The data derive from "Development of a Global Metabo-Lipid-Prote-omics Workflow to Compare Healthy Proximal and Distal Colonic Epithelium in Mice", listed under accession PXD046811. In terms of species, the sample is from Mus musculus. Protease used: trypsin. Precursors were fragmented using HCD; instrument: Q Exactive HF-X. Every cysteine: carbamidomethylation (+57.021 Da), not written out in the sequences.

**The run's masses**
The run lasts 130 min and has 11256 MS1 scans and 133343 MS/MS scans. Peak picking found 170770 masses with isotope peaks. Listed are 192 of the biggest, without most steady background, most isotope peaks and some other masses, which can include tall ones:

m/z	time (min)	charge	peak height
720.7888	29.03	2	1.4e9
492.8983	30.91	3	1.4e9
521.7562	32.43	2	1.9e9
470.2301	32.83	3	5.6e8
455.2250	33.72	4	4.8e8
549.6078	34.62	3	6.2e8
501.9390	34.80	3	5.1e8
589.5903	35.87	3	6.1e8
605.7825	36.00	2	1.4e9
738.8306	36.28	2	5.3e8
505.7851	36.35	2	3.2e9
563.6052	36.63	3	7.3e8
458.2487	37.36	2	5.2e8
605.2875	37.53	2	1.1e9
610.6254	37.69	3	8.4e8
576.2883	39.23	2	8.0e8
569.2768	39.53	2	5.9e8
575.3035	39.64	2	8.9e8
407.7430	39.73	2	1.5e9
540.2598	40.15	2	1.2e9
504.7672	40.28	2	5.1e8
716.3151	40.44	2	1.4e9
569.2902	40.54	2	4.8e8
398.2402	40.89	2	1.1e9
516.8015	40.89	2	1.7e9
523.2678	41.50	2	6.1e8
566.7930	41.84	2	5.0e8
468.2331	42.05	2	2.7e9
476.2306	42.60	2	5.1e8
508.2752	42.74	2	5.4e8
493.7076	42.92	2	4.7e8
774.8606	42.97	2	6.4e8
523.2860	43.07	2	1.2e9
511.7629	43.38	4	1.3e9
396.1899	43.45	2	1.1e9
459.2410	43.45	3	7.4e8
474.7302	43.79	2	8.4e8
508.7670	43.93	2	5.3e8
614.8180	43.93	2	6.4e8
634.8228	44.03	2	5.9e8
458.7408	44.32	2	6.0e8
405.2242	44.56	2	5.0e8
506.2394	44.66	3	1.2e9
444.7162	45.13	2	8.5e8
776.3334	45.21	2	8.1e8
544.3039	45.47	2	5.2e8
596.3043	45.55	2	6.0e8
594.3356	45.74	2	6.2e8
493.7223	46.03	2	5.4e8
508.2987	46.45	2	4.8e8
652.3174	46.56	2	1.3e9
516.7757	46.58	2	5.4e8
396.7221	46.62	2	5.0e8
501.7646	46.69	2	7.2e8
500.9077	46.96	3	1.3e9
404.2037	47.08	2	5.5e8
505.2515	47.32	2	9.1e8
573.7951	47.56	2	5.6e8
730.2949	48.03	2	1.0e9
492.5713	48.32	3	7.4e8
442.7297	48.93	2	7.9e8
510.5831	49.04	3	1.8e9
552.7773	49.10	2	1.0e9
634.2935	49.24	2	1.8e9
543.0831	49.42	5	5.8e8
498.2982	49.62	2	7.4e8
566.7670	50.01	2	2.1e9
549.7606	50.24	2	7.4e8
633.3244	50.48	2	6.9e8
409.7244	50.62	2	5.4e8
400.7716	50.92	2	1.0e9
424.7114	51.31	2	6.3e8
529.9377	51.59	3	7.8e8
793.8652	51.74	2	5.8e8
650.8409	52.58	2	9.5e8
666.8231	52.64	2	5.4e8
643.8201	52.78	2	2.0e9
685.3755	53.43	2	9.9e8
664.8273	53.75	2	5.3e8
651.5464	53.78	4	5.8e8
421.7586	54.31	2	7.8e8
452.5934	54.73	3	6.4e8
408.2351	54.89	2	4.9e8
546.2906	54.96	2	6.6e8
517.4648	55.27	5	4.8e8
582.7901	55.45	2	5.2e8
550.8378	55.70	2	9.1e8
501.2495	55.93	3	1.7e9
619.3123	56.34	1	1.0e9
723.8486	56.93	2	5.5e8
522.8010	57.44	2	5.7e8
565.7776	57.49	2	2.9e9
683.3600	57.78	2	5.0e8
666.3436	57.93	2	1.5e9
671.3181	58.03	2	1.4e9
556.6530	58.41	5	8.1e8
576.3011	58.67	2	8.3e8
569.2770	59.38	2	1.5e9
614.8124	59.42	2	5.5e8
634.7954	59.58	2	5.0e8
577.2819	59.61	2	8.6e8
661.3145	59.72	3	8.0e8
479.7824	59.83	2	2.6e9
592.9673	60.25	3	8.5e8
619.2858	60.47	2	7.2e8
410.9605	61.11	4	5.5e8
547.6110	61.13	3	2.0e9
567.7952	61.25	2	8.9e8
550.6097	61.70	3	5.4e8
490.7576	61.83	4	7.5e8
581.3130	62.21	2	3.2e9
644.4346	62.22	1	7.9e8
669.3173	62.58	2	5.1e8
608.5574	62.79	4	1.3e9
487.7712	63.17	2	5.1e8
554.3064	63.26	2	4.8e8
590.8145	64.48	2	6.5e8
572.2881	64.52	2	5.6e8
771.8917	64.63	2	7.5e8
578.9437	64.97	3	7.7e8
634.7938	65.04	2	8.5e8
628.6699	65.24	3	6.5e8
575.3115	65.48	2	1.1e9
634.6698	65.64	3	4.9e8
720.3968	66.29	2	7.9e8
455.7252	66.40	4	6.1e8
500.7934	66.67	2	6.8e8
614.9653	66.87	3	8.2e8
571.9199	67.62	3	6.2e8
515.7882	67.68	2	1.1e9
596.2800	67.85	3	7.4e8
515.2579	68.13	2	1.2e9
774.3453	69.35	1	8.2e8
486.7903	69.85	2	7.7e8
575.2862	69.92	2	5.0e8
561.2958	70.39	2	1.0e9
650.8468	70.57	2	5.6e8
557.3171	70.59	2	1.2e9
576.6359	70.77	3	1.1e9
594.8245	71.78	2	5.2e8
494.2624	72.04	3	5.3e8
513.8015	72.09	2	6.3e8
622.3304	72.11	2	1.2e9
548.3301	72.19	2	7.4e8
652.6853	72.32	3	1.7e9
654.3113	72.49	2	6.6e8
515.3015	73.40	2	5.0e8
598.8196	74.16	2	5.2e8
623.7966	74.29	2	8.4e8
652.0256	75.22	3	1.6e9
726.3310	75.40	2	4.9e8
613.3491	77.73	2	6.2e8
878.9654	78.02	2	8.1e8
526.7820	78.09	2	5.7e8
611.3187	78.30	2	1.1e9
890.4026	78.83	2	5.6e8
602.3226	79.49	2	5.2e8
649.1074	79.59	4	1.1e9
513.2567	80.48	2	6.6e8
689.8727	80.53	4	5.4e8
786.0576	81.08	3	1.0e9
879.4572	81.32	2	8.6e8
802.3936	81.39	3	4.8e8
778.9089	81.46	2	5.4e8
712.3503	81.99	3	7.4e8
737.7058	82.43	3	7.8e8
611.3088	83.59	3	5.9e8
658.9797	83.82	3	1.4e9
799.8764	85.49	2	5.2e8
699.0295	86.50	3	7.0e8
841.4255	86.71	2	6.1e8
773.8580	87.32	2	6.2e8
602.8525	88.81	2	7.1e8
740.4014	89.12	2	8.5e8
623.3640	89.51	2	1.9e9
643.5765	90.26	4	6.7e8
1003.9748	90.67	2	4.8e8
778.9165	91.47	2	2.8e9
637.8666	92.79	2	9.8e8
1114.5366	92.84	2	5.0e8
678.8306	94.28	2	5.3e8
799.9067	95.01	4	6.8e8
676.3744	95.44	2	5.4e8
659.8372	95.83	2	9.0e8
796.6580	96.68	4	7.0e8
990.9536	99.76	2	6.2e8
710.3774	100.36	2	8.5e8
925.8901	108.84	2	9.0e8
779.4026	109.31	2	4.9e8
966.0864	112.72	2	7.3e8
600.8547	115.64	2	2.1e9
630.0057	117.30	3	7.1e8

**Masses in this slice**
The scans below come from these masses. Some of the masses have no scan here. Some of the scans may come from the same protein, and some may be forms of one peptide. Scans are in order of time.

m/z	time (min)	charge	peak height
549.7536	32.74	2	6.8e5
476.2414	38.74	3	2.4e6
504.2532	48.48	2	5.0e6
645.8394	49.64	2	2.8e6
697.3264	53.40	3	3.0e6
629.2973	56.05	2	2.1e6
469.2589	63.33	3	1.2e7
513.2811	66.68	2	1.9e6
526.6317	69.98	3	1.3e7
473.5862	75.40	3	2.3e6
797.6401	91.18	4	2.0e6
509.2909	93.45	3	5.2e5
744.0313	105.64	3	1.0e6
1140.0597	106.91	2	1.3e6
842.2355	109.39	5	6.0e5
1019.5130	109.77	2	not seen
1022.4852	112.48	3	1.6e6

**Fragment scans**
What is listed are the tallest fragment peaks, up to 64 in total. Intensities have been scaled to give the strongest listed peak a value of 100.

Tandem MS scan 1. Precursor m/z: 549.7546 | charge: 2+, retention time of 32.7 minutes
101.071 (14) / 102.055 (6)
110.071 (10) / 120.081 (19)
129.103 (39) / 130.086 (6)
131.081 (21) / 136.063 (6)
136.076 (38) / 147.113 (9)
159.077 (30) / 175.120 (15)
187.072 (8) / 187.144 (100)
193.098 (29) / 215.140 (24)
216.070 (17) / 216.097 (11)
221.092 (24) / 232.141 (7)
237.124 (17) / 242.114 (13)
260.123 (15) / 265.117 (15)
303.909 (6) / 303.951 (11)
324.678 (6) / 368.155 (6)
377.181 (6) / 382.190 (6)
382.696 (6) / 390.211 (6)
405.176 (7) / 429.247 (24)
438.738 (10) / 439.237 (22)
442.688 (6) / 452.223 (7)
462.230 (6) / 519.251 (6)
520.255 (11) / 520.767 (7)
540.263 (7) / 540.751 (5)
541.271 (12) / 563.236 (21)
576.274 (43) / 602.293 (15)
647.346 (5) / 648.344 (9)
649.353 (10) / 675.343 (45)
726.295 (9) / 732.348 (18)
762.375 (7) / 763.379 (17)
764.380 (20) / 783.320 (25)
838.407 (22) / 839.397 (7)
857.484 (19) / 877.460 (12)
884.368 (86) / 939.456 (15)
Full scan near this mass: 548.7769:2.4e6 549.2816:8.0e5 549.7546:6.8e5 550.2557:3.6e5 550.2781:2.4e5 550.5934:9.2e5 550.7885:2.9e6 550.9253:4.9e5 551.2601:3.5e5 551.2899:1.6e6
Suggested sequence: TITGYCNNR (prob. 99%)
Fragment ions: 187.144 -> a2; 884.368 -> y7; 136.076 -> Imm-Y; 783.320 -> y6; 215.140 -> b2; 563.236 -> y4; 175.120 -> y1; 726.295 -> y5; 442.688 -> y7^2; 540.751 -> precursor-18^2
Apparently also in the isolation window: SATYVNTEGR (2+, m/z 549.26): 159.077 -> b2; 232.141 -> y2; 260.123 -> b3; 462.230 -> y4; 576.274 -> y5; 675.343 -> y6; 838.407 -> y7; 939.456 -> y8

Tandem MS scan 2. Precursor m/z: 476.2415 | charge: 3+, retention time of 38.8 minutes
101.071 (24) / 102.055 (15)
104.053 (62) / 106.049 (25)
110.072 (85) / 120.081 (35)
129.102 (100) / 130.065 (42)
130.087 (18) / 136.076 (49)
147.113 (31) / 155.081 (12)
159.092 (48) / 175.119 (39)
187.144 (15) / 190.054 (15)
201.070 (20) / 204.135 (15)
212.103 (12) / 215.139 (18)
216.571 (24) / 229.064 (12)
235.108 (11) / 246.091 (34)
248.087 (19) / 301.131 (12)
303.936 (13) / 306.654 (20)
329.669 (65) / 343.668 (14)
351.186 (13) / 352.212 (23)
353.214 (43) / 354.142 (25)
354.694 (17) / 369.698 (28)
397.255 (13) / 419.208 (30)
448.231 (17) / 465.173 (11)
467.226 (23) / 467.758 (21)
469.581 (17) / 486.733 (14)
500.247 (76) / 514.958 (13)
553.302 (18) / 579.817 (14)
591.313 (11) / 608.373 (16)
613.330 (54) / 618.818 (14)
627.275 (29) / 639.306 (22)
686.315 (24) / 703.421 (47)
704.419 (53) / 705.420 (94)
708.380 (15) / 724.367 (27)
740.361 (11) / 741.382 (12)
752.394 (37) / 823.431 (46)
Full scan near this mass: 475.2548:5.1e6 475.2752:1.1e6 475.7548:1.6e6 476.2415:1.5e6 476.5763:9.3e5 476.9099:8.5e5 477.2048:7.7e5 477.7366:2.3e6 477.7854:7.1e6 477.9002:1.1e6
Suggested sequence: VREDWQSEHIK (prob. 99%)
Fragment ions: 129.102 -> y1-18; 110.072 -> Imm-H; 500.247 -> b4; 613.330 -> y5; 159.092 -> Imm-W; 120.081 -> b2-17^2; 147.113 -> y1; 724.367 -> y6-17; 354.142 -> int(SEH); 101.071 -> Imm-Q; 686.315 -> b5; 467.226 -> int(SEHI); 130.087 -> y1-17; 102.055 -> Imm-E; 343.668 -> b5^2; 397.255 -> y3; 741.382 -> y6

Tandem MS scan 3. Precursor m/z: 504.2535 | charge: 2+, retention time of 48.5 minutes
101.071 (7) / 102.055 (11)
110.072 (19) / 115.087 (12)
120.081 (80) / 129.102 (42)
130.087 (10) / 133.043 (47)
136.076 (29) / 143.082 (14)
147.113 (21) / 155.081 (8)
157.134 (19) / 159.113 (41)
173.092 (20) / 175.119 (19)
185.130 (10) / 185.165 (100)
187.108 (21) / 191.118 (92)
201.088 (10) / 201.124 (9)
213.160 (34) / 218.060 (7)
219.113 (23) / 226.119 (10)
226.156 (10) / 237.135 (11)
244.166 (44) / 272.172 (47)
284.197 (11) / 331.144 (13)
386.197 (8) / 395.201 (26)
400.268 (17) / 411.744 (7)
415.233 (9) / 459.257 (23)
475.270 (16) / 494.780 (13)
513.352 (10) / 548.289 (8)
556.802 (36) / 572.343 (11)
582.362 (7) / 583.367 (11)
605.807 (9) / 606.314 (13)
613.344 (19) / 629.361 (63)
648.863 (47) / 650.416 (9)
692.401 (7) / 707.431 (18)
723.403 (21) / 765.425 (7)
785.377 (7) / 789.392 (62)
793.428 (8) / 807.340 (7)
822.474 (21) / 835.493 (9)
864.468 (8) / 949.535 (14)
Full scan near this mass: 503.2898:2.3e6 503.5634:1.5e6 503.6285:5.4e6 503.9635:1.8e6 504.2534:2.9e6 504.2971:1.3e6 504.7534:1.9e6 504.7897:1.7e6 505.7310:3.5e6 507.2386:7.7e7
Suggested sequence: AFCGLSQPK (prob. 99%)
Fragment ions: 191.118 -> a2; 120.081 -> Imm-F; 629.361 -> y6; 789.392 -> y7; 133.043 -> Imm-C(cam); 244.166 -> y2; 129.102 -> y1-18; 395.201 -> y7^2; 219.113 -> b2; 459.257 -> y4; 147.113 -> y1; 331.144 -> int(CGL); 572.343 -> y5; 226.156 -> y2-18; 130.087 -> y1-17; 386.197 -> y7-18^2; 101.071 -> Imm-Q
Apparently also in the isolation window: LVALYNQGHIKPR (3+, m/z 503.63): 175.119 -> y1; 213.160 -> b2; 272.172 -> y2; 284.197 -> b3; 400.268 -> y3; 513.352 -> y4; 707.431 -> y6; 835.493 -> y7; 949.535 -> y8

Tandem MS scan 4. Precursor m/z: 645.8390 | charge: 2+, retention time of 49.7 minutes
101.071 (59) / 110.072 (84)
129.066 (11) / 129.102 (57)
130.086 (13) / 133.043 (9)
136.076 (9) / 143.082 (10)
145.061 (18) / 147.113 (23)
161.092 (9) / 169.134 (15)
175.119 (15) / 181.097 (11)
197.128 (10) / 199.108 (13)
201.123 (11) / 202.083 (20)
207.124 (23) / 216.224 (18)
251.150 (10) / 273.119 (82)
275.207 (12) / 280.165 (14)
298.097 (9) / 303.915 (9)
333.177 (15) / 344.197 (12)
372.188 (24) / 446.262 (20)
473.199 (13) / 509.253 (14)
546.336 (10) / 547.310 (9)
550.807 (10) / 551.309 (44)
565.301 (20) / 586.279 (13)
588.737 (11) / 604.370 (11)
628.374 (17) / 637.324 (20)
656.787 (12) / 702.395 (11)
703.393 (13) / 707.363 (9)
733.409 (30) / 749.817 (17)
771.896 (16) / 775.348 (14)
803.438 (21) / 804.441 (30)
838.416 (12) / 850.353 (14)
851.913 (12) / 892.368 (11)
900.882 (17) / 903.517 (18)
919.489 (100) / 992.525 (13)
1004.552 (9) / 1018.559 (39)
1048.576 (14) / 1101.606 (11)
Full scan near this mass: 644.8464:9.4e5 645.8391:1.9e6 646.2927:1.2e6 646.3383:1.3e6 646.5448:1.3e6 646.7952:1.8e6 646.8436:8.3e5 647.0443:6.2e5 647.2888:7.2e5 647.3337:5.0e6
Suggested sequence: SGQVWEESLKK (prob. 99%)
Fragment ions: 919.489 -> y7; 273.119 -> b3; 101.071 -> Imm-Q; 129.102 -> y1-18; 1018.559 -> y8; 733.409 -> y6; 372.188 -> b4; 147.113 -> y1; 565.301 -> y9-17^2; 637.324 -> precursor-17^2; 145.061 -> b2; 130.086 -> y1-17; 275.207 -> y2; 604.370 -> y5

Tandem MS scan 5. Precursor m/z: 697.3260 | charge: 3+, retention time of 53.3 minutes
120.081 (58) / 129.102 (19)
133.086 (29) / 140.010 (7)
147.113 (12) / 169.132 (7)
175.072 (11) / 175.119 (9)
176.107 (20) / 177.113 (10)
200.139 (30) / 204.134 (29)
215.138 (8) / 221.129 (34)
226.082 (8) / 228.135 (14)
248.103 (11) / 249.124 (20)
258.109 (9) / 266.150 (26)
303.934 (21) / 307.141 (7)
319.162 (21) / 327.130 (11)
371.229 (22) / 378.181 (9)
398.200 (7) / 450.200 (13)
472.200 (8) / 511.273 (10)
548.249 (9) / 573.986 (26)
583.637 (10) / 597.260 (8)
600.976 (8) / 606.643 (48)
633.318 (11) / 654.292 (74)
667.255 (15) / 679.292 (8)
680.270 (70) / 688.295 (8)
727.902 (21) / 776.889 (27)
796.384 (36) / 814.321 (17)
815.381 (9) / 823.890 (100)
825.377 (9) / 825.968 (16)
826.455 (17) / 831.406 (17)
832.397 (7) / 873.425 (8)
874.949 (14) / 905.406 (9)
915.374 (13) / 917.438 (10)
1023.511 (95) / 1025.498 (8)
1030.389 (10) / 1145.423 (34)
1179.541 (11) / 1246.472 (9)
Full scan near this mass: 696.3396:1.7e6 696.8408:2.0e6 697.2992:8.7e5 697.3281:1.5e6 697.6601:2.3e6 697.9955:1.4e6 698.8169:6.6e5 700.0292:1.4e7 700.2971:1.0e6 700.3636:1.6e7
Suggested sequence: AGESVPTENQCDFRPQVR (prob. 60%)
Fragment ions: 823.890 -> y13^2; 120.081 -> Imm-F; 327.130 -> b4-18; 815.381 -> y13-17^2; 258.109 -> b3; 175.119 -> y1; 873.425 -> y14^2

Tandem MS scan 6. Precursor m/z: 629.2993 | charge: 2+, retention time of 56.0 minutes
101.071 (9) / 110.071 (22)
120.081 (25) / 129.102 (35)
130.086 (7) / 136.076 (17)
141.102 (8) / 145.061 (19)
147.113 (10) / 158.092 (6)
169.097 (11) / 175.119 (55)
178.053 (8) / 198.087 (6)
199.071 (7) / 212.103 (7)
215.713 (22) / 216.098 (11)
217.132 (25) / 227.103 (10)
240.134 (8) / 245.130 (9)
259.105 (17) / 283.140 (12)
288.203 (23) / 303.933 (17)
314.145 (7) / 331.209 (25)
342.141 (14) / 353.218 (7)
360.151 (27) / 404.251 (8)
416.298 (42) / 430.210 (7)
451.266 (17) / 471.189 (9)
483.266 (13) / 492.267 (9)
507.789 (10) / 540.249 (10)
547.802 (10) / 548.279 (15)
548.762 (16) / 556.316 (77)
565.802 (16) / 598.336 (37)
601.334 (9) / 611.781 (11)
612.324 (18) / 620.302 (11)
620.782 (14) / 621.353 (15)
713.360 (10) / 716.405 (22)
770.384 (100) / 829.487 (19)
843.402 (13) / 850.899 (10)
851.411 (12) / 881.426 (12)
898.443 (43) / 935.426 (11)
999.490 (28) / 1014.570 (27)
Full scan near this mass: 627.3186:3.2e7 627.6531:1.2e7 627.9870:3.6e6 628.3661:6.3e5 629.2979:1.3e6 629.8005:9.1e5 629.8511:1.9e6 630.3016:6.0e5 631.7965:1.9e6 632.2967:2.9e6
Suggested sequence: SGNTQGDFYIR (prob. 99%)
Fragment ions: 770.384 -> y6; 175.119 -> y1; 898.443 -> y7; 598.336 -> y4; 999.490 -> y8; 360.151 -> b4; 120.081 -> Imm-F; 288.203 -> y2; 145.061 -> b2; 259.105 -> b3; 136.076 -> Imm-Y; 451.266 -> y3; 548.762 -> y9-17^2; 620.782 -> precursor-17^2; 342.141 -> b4-18; 216.098 -> int(NT); 713.360 -> y5; 101.071 -> Imm-Q; 471.189 -> b5-17; 198.087 -> int(NT-18); 158.092 -> y1-17
Apparently also in the isolation window: FPGQLNADLRK (2+, m/z 629.85): 147.113 -> y1; 245.130 -> b2; 416.298 -> y3; 430.210 -> b4; 716.405 -> y6; 829.487 -> y7; 843.402 -> b8; 1014.570 -> y9

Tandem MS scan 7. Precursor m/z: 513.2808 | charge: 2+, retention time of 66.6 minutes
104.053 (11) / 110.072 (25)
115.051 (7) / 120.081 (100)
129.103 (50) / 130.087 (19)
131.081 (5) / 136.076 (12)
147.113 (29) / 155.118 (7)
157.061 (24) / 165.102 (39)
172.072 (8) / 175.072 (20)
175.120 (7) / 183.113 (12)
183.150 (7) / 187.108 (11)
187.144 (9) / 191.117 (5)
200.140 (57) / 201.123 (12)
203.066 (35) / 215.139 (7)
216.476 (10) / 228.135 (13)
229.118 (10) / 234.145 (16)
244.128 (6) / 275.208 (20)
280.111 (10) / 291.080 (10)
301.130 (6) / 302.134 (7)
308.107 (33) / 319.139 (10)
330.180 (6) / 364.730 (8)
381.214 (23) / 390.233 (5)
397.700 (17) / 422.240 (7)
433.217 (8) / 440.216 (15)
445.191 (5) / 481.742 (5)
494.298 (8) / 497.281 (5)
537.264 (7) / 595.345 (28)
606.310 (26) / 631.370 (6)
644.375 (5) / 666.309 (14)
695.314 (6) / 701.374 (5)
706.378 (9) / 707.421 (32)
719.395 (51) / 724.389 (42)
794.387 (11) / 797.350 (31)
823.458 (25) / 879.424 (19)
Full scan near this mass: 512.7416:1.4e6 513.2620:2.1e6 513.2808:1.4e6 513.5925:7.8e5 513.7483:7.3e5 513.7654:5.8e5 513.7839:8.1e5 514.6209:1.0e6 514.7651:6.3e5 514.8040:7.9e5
Suggested sequence: NGFPLPQPR (prob. 90%)
Fragment ions: 120.081 -> Imm-F; 707.421 -> y6; 319.139 -> b3; 172.072 -> b2; 175.120 -> y1; 301.130 -> b3-18; 497.281 -> y4
Apparently also in the isolation window: NLMEDFQK (2+, m/z 512.74): 147.113 -> y1; 228.135 -> b2; 422.240 -> y3; 537.264 -> y4; 666.309 -> y5; 797.350 -> y6

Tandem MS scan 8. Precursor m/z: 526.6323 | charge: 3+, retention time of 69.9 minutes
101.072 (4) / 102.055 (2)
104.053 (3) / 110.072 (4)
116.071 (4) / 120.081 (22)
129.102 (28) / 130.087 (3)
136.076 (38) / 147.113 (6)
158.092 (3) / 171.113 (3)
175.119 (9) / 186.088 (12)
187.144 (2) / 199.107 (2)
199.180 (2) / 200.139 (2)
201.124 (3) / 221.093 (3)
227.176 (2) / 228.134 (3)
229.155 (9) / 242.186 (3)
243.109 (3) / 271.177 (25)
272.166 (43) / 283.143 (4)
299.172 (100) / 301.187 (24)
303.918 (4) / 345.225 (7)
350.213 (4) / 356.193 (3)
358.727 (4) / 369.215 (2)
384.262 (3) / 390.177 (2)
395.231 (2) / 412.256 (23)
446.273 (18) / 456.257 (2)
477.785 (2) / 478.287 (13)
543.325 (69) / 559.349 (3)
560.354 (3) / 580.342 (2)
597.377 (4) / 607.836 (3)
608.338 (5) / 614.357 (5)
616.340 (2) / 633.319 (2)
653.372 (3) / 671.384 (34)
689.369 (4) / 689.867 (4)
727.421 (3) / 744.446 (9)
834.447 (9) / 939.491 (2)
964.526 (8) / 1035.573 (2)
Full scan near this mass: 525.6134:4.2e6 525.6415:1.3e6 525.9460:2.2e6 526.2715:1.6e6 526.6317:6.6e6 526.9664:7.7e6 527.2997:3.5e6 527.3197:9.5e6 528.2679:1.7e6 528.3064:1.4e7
Suggested sequence: LKINQFYGAPTAVR (prob. 99%)
Fragment ions: 299.172 -> y6-17^2; 543.325 -> y5; 272.166 -> y5^2; 136.076 -> Imm-Y; 671.384 -> y7; 120.081 -> Imm-F; 446.273 -> y4; 834.447 -> y8; 175.119 -> y1; 744.446 -> b6; 964.526 -> b8; 345.225 -> y3; 614.357 -> y6; 597.377 -> b5; 101.072 -> Imm-Q; 243.109 -> int(NQ); 727.421 -> b6-17; 171.113 -> int(AV); 242.186 -> b2; 221.093 -> int(YG); 158.092 -> y1-17; 228.134 -> int(IN); 356.193 -> int(INQ); 653.372 -> y7-18; 390.177 -> int(NQF); 1035.573 -> b9; 369.215 -> int(PTAV); 200.139 -> int(IN-28); 199.107 -> int(PT); 580.342 -> b5-17

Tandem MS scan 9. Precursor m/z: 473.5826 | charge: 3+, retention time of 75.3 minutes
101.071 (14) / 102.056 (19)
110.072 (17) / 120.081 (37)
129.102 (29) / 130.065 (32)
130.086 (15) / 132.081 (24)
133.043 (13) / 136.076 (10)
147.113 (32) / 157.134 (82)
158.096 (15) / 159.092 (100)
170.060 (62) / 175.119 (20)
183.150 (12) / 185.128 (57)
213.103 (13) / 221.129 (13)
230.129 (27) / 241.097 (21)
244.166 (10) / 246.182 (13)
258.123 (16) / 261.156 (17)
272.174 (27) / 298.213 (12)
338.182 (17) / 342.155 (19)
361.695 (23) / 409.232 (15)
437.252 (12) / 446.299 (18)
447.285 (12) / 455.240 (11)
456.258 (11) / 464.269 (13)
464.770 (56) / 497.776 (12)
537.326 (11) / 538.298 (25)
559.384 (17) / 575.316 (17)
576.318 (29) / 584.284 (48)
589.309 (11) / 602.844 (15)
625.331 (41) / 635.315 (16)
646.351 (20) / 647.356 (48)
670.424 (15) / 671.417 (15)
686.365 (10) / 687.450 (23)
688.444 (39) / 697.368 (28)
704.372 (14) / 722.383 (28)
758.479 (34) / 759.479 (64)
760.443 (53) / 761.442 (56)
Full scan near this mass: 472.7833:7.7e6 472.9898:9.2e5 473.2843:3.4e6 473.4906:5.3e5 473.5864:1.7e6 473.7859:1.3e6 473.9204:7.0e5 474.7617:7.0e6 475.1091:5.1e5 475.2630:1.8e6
Suggested sequence: FGHLEIPSTVYR (prob. 90%)
Fragment ions: 584.284 -> b5; 625.331 -> y5; 120.081 -> Imm-F; 697.368 -> b6; 722.383 -> y6; 538.298 -> y4; 361.695 -> y6^2; 175.119 -> y1; 102.056 -> Imm-E; 342.155 -> b3; 110.072 -> Imm-H; 338.182 -> y2; 409.232 -> y7-18^2; 704.372 -> y6-18; 437.252 -> y3; 455.240 -> b4; 136.076 -> Imm-Y

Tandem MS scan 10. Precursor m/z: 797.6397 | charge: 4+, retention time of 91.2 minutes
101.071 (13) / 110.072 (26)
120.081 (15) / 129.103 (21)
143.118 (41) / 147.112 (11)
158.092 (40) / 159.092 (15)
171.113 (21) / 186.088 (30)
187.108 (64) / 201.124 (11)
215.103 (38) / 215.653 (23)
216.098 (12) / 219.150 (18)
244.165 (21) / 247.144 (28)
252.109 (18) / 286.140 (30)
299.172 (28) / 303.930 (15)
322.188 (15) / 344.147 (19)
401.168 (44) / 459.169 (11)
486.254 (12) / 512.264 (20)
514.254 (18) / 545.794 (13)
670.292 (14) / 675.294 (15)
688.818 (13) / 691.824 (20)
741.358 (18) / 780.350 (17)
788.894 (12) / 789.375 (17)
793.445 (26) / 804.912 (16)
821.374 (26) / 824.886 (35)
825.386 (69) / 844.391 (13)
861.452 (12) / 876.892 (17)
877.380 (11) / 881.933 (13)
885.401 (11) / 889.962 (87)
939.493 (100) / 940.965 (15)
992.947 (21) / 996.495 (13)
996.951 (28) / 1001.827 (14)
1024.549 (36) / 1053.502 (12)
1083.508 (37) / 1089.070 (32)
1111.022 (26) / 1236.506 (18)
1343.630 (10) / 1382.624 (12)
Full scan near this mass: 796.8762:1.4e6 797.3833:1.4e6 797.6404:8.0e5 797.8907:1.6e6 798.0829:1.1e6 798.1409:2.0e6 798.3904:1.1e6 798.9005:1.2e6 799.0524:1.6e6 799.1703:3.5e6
Suggested sequence: NALWLHLNQLSQQCVANDEMYEQVRK (prob. 90%)
Fragment ions: 158.092 -> a2; 186.088 -> b2; 299.172 -> b3; 821.374 -> y13^2; 110.072 -> Imm-H; 129.103 -> y1-18; 992.947 -> y16^2; 691.824 -> y11^2; 741.358 -> y12^2; 876.892 -> y14-17^2; 159.092 -> Imm-W; 545.794 -> b9^2; 101.071 -> Imm-Q; 885.401 -> y14^2; 147.112 -> y1; 1343.630 -> y22-17^2

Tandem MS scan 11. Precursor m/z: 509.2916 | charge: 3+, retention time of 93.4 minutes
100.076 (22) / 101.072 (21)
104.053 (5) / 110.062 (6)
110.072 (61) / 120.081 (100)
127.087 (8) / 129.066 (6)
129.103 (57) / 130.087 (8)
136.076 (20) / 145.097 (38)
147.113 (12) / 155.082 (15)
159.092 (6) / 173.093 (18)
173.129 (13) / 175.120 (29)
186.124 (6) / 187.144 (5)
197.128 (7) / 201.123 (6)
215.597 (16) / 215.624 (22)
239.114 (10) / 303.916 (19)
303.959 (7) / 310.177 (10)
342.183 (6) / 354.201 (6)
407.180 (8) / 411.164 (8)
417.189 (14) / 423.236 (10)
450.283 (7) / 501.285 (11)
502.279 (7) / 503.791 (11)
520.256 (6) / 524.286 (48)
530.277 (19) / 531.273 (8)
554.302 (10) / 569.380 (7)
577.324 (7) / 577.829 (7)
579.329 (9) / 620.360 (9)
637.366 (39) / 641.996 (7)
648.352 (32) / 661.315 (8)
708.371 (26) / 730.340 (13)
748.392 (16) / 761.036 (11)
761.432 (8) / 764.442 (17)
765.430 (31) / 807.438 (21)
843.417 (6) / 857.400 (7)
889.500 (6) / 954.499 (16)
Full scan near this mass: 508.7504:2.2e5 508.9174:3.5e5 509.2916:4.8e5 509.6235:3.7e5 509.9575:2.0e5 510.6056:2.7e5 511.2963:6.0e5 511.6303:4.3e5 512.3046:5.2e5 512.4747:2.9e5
Suggested sequence: KIMGAFIQITTFR (prob. 99%)
Fragment ions: 120.081 -> Imm-F; 524.286 -> y4; 637.366 -> y5; 648.352 -> b6; 765.430 -> y6; 175.120 -> y1; 215.624 -> b4^2; 101.072 -> Imm-Q; 748.392 -> y6-17; 501.285 -> b5; 423.236 -> y3; 310.177 -> y5-18^2; 620.360 -> a6; 761.432 -> b7; 577.829 -> y10^2+i; 577.324 -> y10^2; 889.500 -> b8; 104.053 -> Imm-M

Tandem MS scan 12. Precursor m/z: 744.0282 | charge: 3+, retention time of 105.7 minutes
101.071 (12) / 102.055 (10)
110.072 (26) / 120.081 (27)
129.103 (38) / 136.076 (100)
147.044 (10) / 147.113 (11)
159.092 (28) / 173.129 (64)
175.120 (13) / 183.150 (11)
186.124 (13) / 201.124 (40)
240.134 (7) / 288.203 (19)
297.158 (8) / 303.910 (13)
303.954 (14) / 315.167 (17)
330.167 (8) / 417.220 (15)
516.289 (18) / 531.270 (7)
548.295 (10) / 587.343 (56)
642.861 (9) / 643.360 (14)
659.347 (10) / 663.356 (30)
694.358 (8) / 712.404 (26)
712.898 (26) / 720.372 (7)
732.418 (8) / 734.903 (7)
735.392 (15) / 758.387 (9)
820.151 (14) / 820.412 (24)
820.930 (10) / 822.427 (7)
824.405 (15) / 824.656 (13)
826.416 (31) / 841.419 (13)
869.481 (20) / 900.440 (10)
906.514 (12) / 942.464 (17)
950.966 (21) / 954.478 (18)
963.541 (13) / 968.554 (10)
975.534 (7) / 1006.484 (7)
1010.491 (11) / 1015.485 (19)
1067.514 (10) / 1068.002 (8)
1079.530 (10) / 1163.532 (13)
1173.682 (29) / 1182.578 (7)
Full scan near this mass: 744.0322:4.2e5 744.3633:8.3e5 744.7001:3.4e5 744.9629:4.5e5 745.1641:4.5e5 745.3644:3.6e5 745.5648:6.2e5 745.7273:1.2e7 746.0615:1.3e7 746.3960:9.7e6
Suggested sequence: SLETCSIEKDIQYFVNQR (prob. 90%)
Fragment ions: 136.076 -> Imm-Y; 173.129 -> a2; 201.124 -> b2; 826.416 -> y6; 663.356 -> y5; 120.081 -> Imm-F; 950.966 -> y15^2; 1015.485 -> y16^2; 954.478 -> y7; 516.289 -> y4; 417.220 -> y3; 1163.532 -> b10; 175.120 -> y1; 101.071 -> Imm-Q; 900.440 -> y14^2; 102.055 -> Imm-E; 330.167 -> b3; 1182.578 -> y9; 720.372 -> y11^2; 1006.484 -> y16-18^2

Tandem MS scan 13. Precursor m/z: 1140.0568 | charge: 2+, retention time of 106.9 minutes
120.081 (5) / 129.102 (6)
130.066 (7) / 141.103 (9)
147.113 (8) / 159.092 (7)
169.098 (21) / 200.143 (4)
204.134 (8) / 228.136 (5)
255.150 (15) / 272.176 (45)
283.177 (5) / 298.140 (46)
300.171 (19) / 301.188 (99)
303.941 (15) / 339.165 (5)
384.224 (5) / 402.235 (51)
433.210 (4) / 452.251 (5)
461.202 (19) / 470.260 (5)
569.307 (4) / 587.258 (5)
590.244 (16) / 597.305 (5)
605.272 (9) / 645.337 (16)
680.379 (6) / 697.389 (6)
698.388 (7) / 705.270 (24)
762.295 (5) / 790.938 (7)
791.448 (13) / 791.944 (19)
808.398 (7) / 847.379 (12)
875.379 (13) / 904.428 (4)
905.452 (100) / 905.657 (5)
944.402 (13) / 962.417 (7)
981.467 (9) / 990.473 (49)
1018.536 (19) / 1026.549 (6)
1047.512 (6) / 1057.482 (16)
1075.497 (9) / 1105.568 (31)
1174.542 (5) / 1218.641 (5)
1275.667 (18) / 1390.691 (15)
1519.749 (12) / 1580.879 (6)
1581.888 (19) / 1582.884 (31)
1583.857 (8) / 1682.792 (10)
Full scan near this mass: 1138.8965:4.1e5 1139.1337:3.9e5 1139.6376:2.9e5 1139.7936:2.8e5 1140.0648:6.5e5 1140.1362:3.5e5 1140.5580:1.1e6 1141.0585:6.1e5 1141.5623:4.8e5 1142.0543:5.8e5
Suggested sequence: WLPAEYEDGLSLPYGWTPGK (prob. 99%)
Fragment ions: 905.452 -> y8; 301.188 -> y3; 402.235 -> y4; 990.473 -> y18^2; 298.140 -> int(PAE); 272.176 -> a2; 1105.568 -> y10; 705.270 -> int(PAEYED); 169.098 -> int(PA); 1018.536 -> y9; 300.171 -> b2; 461.202 -> int(PAEY); 1275.667 -> y12; 590.244 -> int(PAEYE); 645.337 -> y6; 1390.691 -> y13; 1519.749 -> y14; 1682.792 -> y15; 981.467 -> y18-18^2; 605.272 -> int(PYGWT); 141.103 -> int(PA-28); 147.113 -> y1; 204.134 -> y2; 159.092 -> Imm-W; 808.398 -> y7; 129.102 -> y1-18; 1174.542 -> b10; 597.305 -> b5; 283.177 -> y3-18; 1218.641 -> y11; 384.224 -> y4-18; 569.307 -> a5

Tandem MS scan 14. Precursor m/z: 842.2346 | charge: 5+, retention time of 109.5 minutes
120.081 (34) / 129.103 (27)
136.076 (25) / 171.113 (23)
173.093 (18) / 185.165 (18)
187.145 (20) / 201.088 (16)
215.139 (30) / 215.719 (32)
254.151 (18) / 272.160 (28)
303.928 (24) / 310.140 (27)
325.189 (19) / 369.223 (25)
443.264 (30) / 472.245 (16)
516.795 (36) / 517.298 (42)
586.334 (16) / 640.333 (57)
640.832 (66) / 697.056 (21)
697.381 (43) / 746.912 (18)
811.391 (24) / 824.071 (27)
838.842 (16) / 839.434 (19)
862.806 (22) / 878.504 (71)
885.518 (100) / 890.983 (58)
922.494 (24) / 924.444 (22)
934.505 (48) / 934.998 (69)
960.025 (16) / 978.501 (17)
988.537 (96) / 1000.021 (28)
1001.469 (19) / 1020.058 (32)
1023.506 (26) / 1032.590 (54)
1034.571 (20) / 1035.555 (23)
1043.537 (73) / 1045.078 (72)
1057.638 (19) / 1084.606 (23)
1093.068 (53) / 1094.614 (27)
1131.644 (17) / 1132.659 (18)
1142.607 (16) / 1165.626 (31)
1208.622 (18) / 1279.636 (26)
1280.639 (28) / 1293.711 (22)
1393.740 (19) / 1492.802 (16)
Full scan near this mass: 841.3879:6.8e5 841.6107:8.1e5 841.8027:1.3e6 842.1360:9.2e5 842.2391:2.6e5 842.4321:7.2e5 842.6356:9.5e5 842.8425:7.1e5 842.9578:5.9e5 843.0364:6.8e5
Suggested sequence: LGTAEIEDAMADHPAVPETAVIGYPHDIKGEAAFAFIVLK (prob. 90%)
Fragment ions: 988.537 -> y18^2; 1045.078 -> y19^2; 878.504 -> y16^2; 120.081 -> Imm-F; 272.160 -> b3; 1094.614 -> y20^2; 129.103 -> y1-18; 136.076 -> Imm-Y; 811.391 -> b16^2; 171.113 -> b2; 862.806 -> y24^3; 1293.711 -> y24^2; 924.444 -> b18^2; 697.056 -> y19^3; 1001.469 -> b20-18^2; 325.189 -> b4-18; 254.151 -> b3-18; 838.842 -> precursor-17^5; 472.245 -> b5; 960.025 -> y17^2

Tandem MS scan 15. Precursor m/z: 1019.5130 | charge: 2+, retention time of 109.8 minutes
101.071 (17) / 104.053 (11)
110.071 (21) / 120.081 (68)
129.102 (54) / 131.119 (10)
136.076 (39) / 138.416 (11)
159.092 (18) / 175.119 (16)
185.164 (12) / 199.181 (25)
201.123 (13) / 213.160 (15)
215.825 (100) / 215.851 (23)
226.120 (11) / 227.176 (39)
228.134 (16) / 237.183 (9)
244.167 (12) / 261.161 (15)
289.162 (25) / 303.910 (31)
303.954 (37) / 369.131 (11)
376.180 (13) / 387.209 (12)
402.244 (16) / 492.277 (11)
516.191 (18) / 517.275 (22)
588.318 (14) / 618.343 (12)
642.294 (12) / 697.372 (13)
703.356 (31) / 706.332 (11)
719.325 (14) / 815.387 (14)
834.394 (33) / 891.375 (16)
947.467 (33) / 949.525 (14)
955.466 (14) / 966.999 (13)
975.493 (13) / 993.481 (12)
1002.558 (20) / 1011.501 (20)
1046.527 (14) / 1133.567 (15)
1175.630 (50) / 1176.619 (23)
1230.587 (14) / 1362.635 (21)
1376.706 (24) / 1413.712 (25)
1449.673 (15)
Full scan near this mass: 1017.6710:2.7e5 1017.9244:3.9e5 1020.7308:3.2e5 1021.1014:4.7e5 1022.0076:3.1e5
Suggested sequence: LLFSGASDNSVIMWDIGGR (prob. 99%)
Fragment ions: 120.081 -> Imm-F; 227.176 -> b2; 834.394 -> y7; 947.467 -> y8; 703.356 -> y6; 289.162 -> y3; 199.181 -> a2; 517.275 -> y5; 1362.635 -> y12; 159.092 -> Imm-W; 228.134 -> int(IGG); 175.119 -> y1; 402.244 -> y4; 1449.673 -> y13; 1133.567 -> y10; 1046.527 -> y9; 1230.587 -> y11-17; 104.053 -> Imm-M

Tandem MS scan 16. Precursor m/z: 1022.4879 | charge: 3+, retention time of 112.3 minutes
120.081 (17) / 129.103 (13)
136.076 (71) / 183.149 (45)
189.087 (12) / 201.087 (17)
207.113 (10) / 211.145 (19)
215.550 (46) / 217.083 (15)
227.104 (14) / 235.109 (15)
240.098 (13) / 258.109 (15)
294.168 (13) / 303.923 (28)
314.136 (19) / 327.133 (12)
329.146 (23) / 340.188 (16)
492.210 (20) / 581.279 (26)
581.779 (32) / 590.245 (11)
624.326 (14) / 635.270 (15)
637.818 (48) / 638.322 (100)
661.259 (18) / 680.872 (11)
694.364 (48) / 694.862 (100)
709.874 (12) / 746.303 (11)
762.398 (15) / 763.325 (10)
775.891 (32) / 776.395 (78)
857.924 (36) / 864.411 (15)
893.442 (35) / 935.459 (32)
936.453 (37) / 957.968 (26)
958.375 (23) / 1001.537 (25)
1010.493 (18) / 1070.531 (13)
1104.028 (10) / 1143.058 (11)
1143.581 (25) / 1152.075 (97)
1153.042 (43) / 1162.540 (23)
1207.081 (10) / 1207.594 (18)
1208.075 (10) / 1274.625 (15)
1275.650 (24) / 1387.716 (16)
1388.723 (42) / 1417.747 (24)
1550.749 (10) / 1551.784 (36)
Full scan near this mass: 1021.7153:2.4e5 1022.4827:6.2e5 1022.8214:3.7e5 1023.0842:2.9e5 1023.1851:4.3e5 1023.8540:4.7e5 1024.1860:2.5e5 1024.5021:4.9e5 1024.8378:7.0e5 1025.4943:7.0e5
Suggested sequence: LDENYQPWGSESELPLHTVFFNTWR (prob. 90%)
Fragment ions: 1152.075 -> y19^2; 136.076 -> Imm-Y; 1417.747 -> y11; 1010.493 -> y17^2; 1207.594 -> y9; 120.081 -> Imm-F; 635.270 -> b5; 1070.531 -> y8; 746.303 -> b6-17; 1143.058 -> y19-18^2; 763.325 -> b6; 1207.081 -> y20-18^2

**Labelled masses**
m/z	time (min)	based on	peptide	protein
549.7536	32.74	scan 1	TITGYCNNR	Lpo
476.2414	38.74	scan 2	VREDWQSEHIK	Pstpip2
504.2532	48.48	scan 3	AFCGLSQPK	Lpo
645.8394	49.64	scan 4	SGQVWEESLKK	Lpo
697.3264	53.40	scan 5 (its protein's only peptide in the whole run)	AGESVPTENQCDFRPQVR (uncertain)	Rab11fip1, if the peptide is right (rests on one peptide)
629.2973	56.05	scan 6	SGNTQGDFYIR	Efemp2
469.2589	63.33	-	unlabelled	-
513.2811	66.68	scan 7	NGFPLPQPR	Lpo
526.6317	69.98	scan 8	LKINQFYGAPTAVR	Acss1
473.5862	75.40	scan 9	FGHLEIPSTVYR	Lpo
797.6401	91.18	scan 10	NALWLHLNQLSQQCVANDEMYEQVRK	Pstpip2
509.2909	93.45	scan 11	KIMGAFIQITTFR	Lpo
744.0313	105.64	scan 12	SLETCSIEKDIQYFVNQR	Pstpip2
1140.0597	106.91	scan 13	WLPAEYEDGLSLPYGWTPGK	Lpo
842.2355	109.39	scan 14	LGTAEIEDAMADHPAVPETAVIGYPHDIKGEAAFAFIVLK	Acss1
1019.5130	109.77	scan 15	LLFSGASDNSVIMWDIGGR	Wdfy1
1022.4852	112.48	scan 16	LDENYQPWGSESELPLHTVFFNTWR	Lpo

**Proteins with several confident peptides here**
- Scans 1, 3, 4, 7, 9, 11, 13 and 16: 8 peptides of Lactoperoxidase (Lpo, Q5SW46). These scans cover residues 87-97, 138-146, 161-180, 183-191, 413-425, 464-500 and 569-577 of its 710 residues.
- Scans 2, 10 and 12: 3 peptides of Proline-serine-threonine phosphatase-interacting protein 2 (Pstpip2, Q99M15). These scans cover residues 201-211 and 229-272 of its 334 residues.
- Scans 8 and 14: 2 peptides of Acetyl-coenzyme A synthetase 2-like, mitochondrial (Acss1, Q99NB1). These scans cover residues 372-385 and 553-592 of its 682 residues.